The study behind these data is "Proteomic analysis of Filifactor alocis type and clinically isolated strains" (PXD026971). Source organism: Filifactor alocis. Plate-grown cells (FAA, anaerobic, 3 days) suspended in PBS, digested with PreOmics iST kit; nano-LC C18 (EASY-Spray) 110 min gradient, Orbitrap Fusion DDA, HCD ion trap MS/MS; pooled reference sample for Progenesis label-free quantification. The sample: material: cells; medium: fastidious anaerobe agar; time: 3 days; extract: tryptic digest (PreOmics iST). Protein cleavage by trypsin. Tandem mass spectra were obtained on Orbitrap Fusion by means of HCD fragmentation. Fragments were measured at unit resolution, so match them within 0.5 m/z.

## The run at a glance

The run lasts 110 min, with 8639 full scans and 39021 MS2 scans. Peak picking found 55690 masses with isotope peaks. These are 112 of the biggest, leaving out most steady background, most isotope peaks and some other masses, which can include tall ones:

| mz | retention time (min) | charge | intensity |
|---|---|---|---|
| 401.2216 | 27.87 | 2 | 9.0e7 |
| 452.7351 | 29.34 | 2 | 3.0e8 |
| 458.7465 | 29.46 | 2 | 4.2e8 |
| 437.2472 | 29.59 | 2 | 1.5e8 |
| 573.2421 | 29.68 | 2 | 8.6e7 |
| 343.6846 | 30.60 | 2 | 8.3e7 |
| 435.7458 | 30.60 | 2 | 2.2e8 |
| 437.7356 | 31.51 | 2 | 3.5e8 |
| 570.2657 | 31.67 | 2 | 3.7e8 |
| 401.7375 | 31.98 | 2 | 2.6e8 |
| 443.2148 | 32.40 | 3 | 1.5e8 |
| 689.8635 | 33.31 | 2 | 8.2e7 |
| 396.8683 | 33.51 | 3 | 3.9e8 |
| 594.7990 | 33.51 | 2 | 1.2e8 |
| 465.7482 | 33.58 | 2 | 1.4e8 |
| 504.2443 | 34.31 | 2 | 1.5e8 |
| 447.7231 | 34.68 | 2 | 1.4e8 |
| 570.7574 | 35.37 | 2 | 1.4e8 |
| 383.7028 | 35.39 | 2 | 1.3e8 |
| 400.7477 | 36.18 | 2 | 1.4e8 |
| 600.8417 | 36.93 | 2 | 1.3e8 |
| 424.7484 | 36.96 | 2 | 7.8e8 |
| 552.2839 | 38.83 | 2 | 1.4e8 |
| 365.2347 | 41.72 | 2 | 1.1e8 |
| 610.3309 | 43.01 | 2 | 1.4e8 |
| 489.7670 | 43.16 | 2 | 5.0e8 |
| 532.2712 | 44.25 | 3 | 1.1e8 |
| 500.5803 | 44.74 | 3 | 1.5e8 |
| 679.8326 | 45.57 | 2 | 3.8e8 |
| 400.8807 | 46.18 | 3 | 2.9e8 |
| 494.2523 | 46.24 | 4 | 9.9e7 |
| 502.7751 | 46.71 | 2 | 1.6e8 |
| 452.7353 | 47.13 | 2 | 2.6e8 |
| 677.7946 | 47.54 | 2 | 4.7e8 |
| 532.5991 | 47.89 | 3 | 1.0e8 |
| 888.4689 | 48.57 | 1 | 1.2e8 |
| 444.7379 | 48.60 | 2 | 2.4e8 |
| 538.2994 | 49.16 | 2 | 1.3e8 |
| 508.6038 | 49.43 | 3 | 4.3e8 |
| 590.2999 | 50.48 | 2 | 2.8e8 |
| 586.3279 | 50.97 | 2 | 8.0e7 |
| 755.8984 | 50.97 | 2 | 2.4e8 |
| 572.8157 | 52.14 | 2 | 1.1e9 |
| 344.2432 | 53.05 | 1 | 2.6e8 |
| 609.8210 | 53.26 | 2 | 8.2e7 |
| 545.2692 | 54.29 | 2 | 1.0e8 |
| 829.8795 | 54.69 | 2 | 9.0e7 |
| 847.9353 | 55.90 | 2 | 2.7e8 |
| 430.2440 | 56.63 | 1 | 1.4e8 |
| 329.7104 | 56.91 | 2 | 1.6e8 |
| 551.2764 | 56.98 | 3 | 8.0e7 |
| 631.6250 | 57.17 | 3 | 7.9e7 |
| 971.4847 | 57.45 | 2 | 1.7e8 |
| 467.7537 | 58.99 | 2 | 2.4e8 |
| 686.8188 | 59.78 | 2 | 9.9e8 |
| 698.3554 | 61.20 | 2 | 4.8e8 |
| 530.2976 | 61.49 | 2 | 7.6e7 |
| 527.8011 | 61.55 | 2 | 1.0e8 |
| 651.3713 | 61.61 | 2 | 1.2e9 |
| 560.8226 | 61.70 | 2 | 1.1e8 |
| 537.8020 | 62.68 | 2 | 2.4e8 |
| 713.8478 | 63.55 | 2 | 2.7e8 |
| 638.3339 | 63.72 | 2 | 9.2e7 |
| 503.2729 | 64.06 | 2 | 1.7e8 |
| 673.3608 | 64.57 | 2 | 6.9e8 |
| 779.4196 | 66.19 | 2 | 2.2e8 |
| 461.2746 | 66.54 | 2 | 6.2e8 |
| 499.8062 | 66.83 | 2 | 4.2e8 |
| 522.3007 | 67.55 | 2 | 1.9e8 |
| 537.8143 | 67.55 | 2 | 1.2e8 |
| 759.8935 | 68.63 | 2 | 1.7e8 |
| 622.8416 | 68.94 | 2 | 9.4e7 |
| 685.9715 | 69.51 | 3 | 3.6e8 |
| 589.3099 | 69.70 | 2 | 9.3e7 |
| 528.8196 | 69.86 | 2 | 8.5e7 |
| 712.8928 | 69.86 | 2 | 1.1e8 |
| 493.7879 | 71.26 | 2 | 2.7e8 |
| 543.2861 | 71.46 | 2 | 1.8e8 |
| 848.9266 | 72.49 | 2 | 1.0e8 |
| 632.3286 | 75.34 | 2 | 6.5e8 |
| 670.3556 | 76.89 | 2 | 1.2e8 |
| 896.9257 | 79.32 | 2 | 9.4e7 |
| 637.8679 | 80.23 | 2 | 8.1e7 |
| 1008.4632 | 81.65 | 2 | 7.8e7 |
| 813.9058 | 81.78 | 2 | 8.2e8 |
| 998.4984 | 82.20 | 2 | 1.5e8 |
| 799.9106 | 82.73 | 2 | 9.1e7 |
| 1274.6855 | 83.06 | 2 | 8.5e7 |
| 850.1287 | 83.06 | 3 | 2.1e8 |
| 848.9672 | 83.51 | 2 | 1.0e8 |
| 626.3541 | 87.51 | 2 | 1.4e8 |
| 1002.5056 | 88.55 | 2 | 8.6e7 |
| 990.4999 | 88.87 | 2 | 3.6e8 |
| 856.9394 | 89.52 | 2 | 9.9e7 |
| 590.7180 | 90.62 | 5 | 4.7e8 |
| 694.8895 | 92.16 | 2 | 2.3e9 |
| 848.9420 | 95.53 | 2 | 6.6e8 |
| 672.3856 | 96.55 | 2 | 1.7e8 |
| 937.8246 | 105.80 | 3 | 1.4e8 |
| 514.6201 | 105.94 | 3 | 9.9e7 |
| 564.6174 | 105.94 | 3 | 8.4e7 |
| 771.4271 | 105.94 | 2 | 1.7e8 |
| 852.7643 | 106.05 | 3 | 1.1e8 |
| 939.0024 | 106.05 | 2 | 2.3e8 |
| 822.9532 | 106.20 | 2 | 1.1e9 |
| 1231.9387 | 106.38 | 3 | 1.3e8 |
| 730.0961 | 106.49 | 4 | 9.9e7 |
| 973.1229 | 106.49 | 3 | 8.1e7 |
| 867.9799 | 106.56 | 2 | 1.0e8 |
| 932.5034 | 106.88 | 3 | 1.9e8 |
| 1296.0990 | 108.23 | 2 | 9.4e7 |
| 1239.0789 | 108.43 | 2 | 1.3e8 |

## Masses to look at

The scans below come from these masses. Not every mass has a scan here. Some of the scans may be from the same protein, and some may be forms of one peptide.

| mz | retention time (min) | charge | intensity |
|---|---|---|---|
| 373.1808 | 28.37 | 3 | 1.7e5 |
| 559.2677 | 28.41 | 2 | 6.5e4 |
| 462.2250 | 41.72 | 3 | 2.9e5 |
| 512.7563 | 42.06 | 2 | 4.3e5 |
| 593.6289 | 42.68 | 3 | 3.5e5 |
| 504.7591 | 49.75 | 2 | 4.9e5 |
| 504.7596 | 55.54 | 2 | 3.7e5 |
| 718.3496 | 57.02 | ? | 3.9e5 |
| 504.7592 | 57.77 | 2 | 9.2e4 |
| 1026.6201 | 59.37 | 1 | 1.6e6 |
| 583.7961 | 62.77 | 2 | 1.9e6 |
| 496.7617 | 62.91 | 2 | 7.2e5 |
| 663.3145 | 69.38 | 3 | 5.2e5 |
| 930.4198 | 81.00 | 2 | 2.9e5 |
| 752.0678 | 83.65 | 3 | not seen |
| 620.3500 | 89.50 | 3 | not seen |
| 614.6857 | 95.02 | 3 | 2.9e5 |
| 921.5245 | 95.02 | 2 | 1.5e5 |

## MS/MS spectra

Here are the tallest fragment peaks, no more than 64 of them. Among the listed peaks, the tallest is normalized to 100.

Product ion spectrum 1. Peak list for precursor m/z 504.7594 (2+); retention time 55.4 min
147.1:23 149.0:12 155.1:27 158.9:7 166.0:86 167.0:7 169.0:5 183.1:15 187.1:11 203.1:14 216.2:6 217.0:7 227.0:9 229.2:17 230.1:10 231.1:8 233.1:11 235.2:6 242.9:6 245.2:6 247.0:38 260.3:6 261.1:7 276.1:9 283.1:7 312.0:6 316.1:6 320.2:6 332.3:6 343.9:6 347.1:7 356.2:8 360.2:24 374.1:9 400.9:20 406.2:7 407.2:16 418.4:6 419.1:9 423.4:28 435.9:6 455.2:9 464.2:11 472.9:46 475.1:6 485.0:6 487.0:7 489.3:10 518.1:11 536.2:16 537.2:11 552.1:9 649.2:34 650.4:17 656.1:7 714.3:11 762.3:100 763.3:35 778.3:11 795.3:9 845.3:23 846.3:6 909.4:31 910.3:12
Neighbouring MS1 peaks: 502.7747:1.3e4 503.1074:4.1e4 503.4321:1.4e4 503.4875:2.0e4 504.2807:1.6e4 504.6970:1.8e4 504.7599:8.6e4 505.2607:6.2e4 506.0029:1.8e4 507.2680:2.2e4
Candidate: VM(+15.99)LLEMEK
Posterior probability: 99%
Close rivals: none
Source protein: Cysteine synthase (cysK, D6GPW2)
Annotation: y6 762.3, b2 247.0, y6 isotope 763.3, y5 649.2, y7 909.4, b3 360.2, y1 147.1, y5 isotope 650.4, y4 536.2, y3 407.2, y7 isotope 910.3, y4-H2O 518.1, b4-H2O or y7 2+ 455.2, y2 276.1

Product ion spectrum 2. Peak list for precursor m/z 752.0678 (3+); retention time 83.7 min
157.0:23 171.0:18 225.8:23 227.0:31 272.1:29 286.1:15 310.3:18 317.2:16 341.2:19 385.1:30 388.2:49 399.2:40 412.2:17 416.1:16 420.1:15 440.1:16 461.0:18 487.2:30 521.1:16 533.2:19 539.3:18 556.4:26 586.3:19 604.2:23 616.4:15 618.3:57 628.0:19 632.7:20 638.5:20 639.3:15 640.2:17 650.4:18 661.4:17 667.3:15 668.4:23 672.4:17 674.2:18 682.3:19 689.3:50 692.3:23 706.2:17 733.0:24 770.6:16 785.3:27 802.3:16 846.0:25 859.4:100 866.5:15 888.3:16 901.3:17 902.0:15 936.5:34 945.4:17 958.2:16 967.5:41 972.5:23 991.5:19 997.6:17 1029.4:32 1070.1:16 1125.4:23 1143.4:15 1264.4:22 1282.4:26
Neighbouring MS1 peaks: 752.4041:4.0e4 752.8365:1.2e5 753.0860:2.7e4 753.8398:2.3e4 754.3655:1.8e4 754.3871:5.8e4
Candidate: PGATIVEPTSGNTGIGLAMVAAAR
Posterior probability: 99%
Close rivals: none
Source protein: Cysteine synthase (cysK, D6GPW2)
Annotation: y9 859.4, y6 618.3, y7 689.3, y4 388.2, y11 1029.4, y5 487.2, b14 1282.4, y10 972.5, b7 668.4, y1-H2O 157.0, b13-H2O 2+ 604.2, b14-H2O 2+ 632.7, b6 539.3, b7-H2O 650.4, a5 412.2, y8 802.3, y3 317.2, y23-H2O 2+ 1070.1, b5 440.1

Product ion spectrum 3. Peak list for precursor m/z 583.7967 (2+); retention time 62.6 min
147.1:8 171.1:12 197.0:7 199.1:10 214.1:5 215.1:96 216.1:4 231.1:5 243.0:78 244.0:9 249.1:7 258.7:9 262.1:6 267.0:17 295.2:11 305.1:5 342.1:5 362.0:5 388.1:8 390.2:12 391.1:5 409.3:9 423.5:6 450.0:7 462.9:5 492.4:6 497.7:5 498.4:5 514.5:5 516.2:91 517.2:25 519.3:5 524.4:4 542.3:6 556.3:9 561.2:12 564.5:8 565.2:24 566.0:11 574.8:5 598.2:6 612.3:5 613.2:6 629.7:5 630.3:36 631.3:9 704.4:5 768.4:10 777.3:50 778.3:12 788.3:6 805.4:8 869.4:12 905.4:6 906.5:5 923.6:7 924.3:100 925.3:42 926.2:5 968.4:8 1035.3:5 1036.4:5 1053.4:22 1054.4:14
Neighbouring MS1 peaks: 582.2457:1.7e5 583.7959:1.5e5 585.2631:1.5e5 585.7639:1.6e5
Candidate: LEFFNPGGSAK
Posterior probability: 99%
Close rivals: none
Source protein: Cysteine synthase (cysK, D6GPW2)
Annotation: y9 924.3, a2 215.1, y6 516.2, b2 243.0, y8 777.3, y9 isotope 925.3, y7 630.3, y6 isotope 517.2, y10 1053.4, y10 isotope 1054.4, y8 isotope 778.3, b3 390.2, y6 2+ 258.7, y7 isotope 631.3, b7 805.4, y1 147.1, y7-NH3 613.2, b7-NH3 788.3, y3 305.1, y10-NH3 1036.4, precursor-H2O 2+ 574.8, y7-H2O 612.3, y10-H2O 1035.3

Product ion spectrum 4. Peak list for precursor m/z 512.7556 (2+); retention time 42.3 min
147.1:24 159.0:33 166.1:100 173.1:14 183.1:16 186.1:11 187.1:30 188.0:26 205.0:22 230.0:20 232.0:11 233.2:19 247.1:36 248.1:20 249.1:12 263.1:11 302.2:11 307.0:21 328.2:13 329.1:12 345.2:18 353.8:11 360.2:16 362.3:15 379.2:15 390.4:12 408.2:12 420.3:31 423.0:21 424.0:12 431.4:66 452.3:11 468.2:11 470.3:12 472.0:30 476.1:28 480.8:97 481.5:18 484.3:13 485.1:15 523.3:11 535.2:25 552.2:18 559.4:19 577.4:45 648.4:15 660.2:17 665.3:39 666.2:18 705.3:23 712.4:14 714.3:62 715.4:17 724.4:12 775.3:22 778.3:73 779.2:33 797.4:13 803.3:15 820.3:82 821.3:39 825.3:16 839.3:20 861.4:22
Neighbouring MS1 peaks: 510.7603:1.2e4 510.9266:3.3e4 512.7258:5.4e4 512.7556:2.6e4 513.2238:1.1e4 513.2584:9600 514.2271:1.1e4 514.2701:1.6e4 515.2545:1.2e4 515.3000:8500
Relative to scan 1, this peptide measures about 15.99 Da heavier. Shared peaks include that scan's b2, b3 and y1. Moved by the same mass: scan 1's y4 to 552.2, y5 to 665.3, y6 to 778.3.
Candidate: VM(+15.99)LLEM(+15.99)EK
Posterior probability: 90%
Close rivals: none
Source protein: Cysteine synthase (cysK, D6GPW2)
Annotation: y6 778.3, y5 665.3, b2 247.1, y6 isotope 779.2, y4-NH3 535.2, y1 147.1, y5 isotope 666.2, y4 552.2, b3 360.2

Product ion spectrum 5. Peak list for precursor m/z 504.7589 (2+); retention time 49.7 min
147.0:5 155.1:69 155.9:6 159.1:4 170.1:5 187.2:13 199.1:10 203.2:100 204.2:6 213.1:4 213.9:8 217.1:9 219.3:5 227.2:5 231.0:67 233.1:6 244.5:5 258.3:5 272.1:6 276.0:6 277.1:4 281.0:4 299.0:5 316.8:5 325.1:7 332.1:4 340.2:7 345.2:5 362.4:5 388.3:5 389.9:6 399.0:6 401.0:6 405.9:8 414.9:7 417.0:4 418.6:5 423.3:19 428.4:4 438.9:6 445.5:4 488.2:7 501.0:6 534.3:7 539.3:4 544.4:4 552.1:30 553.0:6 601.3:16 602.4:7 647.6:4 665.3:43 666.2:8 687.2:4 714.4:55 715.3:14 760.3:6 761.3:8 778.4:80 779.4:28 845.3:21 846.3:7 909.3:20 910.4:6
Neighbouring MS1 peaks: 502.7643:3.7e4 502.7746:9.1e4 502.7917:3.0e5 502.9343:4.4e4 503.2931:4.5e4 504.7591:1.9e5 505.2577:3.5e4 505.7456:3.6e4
The same precursor as scan 1, but 6 min earlier. A modification may sit on another residue here, which would move the fragments between the two sites. Recurring here: that scan's y1, y2 and y7.
Candidate: VMLLEM(+15.99)EK
Posterior probability: 99%
Close rivals: none
Source protein: Cysteine synthase (cysK, D6GPW2)
Annotation: a2 203.2, y6 778.4, b2 231.0, y5 665.3, y4 552.1, y6 isotope 779.4, b7-NH3 845.3, y7 909.3, y3 423.3, y5 isotope 666.2, y6-NH3 761.3, b7-NH3 isotope 846.3, y2 276.0, y4 isotope 553.0, y6-H2O 760.3, y7 isotope 910.4, y1 147.0, b2-H2O 213.1

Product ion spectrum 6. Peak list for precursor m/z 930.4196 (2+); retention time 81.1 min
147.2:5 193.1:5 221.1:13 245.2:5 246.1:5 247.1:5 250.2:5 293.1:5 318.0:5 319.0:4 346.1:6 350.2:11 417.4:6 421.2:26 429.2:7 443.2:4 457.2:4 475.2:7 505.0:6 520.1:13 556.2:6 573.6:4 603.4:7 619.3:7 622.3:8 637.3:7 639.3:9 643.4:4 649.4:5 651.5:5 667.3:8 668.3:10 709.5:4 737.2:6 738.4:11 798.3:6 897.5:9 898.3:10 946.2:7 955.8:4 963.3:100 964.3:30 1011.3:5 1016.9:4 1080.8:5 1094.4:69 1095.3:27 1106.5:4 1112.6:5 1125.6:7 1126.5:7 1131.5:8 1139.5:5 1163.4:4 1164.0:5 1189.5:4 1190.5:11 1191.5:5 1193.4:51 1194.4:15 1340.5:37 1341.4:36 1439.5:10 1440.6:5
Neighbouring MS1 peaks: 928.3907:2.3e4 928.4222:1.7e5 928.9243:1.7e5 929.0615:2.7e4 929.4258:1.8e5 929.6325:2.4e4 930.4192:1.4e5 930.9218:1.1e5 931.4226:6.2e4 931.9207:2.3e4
Candidate: GYEAVFVMPETMSNER
Posterior probability: 99%
Close rivals: none
Source protein: Cysteine synthase (cysK, D6GPW2)
Annotation: y8 963.3, y9 1094.4, y10 1193.4, y11 1340.5, y11 isotope 1341.4, y8 isotope 964.3, y9 isotope 1095.3, b4 421.2, y10 isotope 1194.4, b2 221.1, b5 520.1, b3 350.2, a7 738.4, y12 1439.5, b8 897.5, a6 639.3, b6 667.3, y8-NH3 946.2, y5-NH3 619.3, y6 737.2, y4 505.0, a2 193.1, y12 isotope 1440.6

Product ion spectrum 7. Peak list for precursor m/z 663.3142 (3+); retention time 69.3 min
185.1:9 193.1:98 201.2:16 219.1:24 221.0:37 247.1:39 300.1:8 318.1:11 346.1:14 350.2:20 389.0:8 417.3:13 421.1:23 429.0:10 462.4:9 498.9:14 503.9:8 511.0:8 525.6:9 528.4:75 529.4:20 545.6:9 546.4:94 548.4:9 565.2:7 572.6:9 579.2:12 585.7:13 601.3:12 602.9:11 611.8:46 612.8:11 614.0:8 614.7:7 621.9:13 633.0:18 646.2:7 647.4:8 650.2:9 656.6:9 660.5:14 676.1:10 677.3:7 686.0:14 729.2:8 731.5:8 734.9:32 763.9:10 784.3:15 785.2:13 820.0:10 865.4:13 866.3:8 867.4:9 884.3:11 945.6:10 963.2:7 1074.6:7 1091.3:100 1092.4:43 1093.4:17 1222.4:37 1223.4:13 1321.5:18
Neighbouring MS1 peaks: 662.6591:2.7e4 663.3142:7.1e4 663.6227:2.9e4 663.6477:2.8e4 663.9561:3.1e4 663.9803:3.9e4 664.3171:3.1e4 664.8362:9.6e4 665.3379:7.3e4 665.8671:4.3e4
Compared with scan 6, the neutral mass is about 128.10 Da heavier. Shared peaks include that scan's b2, b3 and b4. Shifted by that mass: that scan's y6 to 865.4 (y7 here), y8 to 1091.3 (y9 here), y9 to 1222.4 (y10 here), y10 to 1321.5 (y11 here).
Candidate: GYEAVFVMPETMSNERK
Posterior probability: 99%
Close rivals: none
Source protein: Cysteine synthase (cysK, D6GPW2)
Annotation: y9 1091.3, a2 193.1, y9 2+ or y4 546.4, y10 2+ 611.8, y9 isotope 1092.4, b2 221.0, y10 1222.4, y12 2+ 734.9, b4 421.1, b3 350.2, y11 1321.5, y13 2+ 784.3, y7 865.4, y10 isotope 1223.4, y15 2+ 884.3, y14 2+ 820.0, y7 isotope 866.3

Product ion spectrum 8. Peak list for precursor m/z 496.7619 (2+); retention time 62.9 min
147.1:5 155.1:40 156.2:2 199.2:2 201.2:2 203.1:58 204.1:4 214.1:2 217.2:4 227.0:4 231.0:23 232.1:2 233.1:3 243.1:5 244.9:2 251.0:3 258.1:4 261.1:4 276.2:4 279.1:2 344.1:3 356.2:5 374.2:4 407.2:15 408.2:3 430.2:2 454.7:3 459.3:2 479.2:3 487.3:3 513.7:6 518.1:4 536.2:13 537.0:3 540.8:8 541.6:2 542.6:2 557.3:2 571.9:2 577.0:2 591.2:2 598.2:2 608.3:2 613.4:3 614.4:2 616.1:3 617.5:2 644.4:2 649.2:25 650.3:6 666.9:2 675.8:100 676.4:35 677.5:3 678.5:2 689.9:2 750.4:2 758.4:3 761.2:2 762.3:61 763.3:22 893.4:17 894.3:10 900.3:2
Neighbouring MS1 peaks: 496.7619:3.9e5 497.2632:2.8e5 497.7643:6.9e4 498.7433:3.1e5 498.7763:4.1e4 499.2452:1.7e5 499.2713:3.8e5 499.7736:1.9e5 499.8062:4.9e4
Relative to scan 5, the neutral mass is about 15.99 Da lighter. Shared peaks include that scan's b2, y1 and y2. Moved by the same mass: that scan's y3 to 407.2, y4 to 536.2, y5 to 649.2, y6 to 762.3, y7 to 893.4.
Candidate: VMLLEMEK
Posterior probability: 99%
Close rivals: none
Source protein: Cysteine synthase (cysK, D6GPW2)
Annotation: y6 762.3, a2 203.1, y5 649.2, b2 231.0, y6 isotope 763.3, y7 893.4, y3 407.2, y4 536.2, y7 isotope 894.3, y5 isotope 650.3, y1 147.1, y2 276.2, y4-H2O 518.1, y2-H2O 258.1, b3 344.1, y4 isotope 537.0, y3 isotope 408.2

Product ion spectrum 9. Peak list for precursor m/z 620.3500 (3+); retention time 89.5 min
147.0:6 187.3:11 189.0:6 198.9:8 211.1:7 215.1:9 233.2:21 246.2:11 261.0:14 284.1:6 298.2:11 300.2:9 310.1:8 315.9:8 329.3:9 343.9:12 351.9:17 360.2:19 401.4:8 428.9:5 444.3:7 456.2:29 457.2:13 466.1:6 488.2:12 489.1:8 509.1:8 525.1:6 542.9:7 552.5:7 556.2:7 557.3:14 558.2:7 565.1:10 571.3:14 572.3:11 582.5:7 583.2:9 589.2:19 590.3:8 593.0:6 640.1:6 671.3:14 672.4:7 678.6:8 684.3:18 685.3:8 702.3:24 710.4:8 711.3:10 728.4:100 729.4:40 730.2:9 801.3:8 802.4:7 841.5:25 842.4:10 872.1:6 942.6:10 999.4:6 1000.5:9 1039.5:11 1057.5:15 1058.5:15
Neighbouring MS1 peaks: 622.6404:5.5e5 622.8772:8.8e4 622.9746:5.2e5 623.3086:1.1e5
Candidate: M(+15.99)IVQTIVDTIGNTPIVK isolated at M+1
Posterior probability: 99%
Close rivals: none
Source protein: Cysteine synthase (cysK, D6GPW2)
Annotation: y7 728.4, y7 isotope 729.4, y4 456.2, y8 841.5, b6 702.3, b3 360.2, b5 589.2, b6-H2O 684.3, y10 1057.5, b2 261.0, y6 671.3, y5 557.3, b5-H2O 571.3, b4 488.2, y10-H2O 1039.5, y2 246.2, y9 942.6, y8 isotope 842.4, b9-NH3 1000.5, b7 2+ 401.4, y7-H2O 710.4, b9 2+ 509.1, b5 isotope 590.3, b7 801.3, y6 isotope 672.4, b9-H2O 999.4, y1 147.0

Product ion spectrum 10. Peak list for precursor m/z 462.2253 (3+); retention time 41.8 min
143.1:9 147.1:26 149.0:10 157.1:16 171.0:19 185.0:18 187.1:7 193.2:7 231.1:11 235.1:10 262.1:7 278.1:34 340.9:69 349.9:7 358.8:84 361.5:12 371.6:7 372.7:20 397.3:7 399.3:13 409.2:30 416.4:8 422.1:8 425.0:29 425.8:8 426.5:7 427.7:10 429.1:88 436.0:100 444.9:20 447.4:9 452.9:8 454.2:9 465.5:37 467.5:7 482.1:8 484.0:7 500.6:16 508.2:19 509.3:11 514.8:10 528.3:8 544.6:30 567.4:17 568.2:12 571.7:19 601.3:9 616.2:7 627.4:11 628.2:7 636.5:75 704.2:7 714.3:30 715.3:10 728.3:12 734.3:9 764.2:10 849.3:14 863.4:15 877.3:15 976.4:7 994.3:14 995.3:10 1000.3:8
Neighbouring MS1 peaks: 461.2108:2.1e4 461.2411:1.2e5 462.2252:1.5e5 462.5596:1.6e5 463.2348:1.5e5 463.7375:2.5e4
Candidate: LEREEGYVMMK
Posterior probability: 99%
Close rivals: none
Source protein: Cysteine synthase (cysK, D6GPW2)
Annotation: y7 2+ 429.1, y10 2+ 636.5, y2 278.1, b6 714.3, y3 409.2, y1 147.1, y4 508.2, y9 2+ 571.7, b7 877.3, b3 399.3, y6 728.3, y10-H2O 2+ 627.4, b6 isotope 715.3, b4 528.3, b8 976.4

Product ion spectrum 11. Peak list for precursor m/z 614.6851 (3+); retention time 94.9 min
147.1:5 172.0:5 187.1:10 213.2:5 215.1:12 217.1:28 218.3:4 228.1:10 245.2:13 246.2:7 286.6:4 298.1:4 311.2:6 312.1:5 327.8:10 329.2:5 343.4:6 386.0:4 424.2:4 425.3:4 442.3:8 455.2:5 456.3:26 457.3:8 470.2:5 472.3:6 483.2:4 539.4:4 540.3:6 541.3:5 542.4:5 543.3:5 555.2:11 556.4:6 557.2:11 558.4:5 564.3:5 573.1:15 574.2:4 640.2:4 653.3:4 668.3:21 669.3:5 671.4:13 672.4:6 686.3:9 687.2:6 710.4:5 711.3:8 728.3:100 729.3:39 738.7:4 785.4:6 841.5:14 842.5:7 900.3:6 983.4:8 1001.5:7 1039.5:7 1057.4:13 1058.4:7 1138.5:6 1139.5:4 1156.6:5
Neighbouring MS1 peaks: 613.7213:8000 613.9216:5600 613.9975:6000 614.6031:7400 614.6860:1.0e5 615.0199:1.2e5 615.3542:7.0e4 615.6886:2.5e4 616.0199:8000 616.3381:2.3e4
Candidate: MIVQTIVDTIGNTPIVK
Posterior probability: 99%
Close rivals: none
Source protein: Cysteine synthase (cysK, D6GPW2)
Annotation: y7 728.3, y7 isotope 729.3, a2 217.1, y4 456.3, b6-H2O 668.3, b5 573.1, y8 841.5, b2 245.2, y10 1057.4, y6 671.4, b5-H2O 555.2, y5 557.2, y2-H2O or b2-NH3 228.1, b6 686.3, y4 isotope 457.3, y7-NH3 711.3, b9-H2O 983.4, y8 isotope 842.5, b9 1001.5, y10 isotope 1058.4, b4 472.3, y6 isotope 672.4, b7 785.4, y5-NH3 540.3, y7-H2O 710.4, y11 1156.6, y1 147.1, b4-NH3 455.2, y6-H2O 653.3, b5 isotope 574.2, y5-H2O 539.4

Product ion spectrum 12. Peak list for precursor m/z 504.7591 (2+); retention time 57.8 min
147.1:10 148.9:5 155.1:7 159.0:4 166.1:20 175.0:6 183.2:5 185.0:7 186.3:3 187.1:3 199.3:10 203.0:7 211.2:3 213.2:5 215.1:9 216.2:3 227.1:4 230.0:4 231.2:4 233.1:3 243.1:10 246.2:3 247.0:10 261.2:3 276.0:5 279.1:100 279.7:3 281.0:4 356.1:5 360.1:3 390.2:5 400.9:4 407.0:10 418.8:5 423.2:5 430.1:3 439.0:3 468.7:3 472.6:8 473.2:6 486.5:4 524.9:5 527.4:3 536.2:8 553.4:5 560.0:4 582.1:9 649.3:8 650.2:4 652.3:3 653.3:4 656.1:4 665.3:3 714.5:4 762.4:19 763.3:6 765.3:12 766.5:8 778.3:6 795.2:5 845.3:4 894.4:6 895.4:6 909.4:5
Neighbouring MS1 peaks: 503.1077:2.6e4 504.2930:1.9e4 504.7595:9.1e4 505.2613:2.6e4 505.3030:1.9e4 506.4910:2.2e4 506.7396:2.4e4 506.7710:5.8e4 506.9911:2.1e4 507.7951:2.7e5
Same precursor as scan 5, but 8 min later. A modification may sit on another residue here, which would move the fragments between the two sites. The peaks in common include that scan's y1, y2 and y7.
Candidate: VM(+15.99)LLEMEK
Posterior probability: 90%
Close rivals: none
Source protein: Cysteine synthase (cysK, D6GPW2)
Annotation: y6 762.4, y1 147.1, b2 247.0, y3 407.0, y4 536.2, y5 649.3, y6 isotope 763.3, b4 473.2, y7 909.4, y3-NH3 390.2, y2 276.0, y5 isotope 650.2, b3 360.1

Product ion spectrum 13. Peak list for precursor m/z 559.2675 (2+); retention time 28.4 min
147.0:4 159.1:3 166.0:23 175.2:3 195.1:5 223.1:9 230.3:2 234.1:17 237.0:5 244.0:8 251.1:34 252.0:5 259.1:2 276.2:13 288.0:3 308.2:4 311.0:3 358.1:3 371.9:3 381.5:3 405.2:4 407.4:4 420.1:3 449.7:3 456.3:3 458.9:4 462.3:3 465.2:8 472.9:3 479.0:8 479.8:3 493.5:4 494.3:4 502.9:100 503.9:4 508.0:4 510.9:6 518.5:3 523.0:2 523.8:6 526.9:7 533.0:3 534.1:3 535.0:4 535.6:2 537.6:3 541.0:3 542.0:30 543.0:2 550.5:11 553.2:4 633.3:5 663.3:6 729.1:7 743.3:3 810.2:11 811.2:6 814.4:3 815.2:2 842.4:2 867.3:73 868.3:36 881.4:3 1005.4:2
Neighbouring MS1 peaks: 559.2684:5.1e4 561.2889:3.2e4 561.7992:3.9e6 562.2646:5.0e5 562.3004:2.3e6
Candidate: IHGFEEETR
Posterior probability: 99%
Close rivals: none
Source protein: Cysteine synthase (cysK, D6GPW2)
Annotation: y8 2+ 502.9, y7 867.3, y7 isotope 868.3, b2 251.1, b2-NH3 234.1, y2 276.2, precursor-H2O 2+ 550.5, y6 810.2, a2 223.1, y6 isotope 811.2, y5 663.3, y3 405.2, b3 308.2, y4 534.1, y1 175.2, b7 842.4

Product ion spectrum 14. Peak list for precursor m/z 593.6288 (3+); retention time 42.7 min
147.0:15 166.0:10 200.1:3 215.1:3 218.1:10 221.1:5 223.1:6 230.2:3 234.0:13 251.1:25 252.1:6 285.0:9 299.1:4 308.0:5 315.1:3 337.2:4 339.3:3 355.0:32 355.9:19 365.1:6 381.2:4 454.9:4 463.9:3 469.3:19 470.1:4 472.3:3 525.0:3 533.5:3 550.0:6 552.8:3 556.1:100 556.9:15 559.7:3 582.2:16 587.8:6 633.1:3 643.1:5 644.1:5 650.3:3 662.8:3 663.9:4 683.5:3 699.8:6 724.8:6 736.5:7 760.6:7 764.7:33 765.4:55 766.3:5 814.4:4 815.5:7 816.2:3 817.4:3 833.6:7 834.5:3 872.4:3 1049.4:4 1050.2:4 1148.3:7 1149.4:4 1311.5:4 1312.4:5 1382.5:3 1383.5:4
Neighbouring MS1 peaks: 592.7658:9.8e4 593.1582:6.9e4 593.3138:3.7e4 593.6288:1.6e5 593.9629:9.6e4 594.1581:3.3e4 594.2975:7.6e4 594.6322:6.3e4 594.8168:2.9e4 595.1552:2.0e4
Compared with scan 13, the neutral mass is about 661.34 Da heavier. The peaks in common include scan 13's b2 and b3. Shifted by that mass, divided by the ion's charge: that scan's y8 2+ to 833.6 (y14 2+ here).
Candidate: IHGFEEETRAEVYAK
Posterior probability: 99%
Close rivals: none
Source protein: Cysteine synthase (cysK, D6GPW2)
Annotation: y14 3+ 556.1, y13 2+ 764.7, b2 251.1, y8 2+ 469.3, y1 147.0, b2-NH3 234.0, y2 218.1, y14 2+ 833.6, y12 2+ 736.5, a2 223.1, b12 2+ 699.8, b3 308.0, y3 381.2, b11 2+ 650.3, y2-H2O 200.1, b8 2+ 472.3, y11 2+ 662.8

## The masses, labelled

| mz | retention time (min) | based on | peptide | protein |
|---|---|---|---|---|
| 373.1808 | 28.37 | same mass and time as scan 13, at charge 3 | IHGFEEETR | cysK |
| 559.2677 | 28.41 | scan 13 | IHGFEEETR | cysK |
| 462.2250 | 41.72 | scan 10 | LEREEGYVMMK | cysK |
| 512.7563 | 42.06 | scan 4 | VM(+15.99)LLEM(+15.99)EK | cysK |
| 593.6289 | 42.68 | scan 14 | IHGFEEETRAEVYAK | cysK |
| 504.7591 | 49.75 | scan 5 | VMLLEM(+15.99)EK | cysK |
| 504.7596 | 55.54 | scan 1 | VM(+15.99)LLEMEK | cysK |
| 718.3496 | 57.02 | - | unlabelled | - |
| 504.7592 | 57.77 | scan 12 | VM(+15.99)LLEMEK | cysK |
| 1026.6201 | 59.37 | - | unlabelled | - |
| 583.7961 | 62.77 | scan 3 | LEFFNPGGSAK | cysK |
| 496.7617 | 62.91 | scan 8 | VMLLEMEK | cysK |
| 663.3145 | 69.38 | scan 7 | GYEAVFVMPETMSNERK | cysK |
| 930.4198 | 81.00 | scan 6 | GYEAVFVMPETMSNER | cysK |
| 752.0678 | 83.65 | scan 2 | PGATIVEPTSGNTGIGLAMVAAAR | cysK |
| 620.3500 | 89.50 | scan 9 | M(+15.99)IVQTIVDTIGNTPIVK isolated at M+1 | cysK |
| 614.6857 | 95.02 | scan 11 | MIVQTIVDTIGNTPIVK | cysK |
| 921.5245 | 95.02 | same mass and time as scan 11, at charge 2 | MIVQTIVDTIGNTPIVK | cysK |

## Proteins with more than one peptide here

- Scans 1, 2, 3, 4, 5, 6, 7, 8, 9, 10, 11, 12, 13 and 14: 9 peptides of Cysteine synthase (cysK, D6GPW2). These scans cover residues 1-43, 49-56, 62-102 and 131-141 of its 302 residues.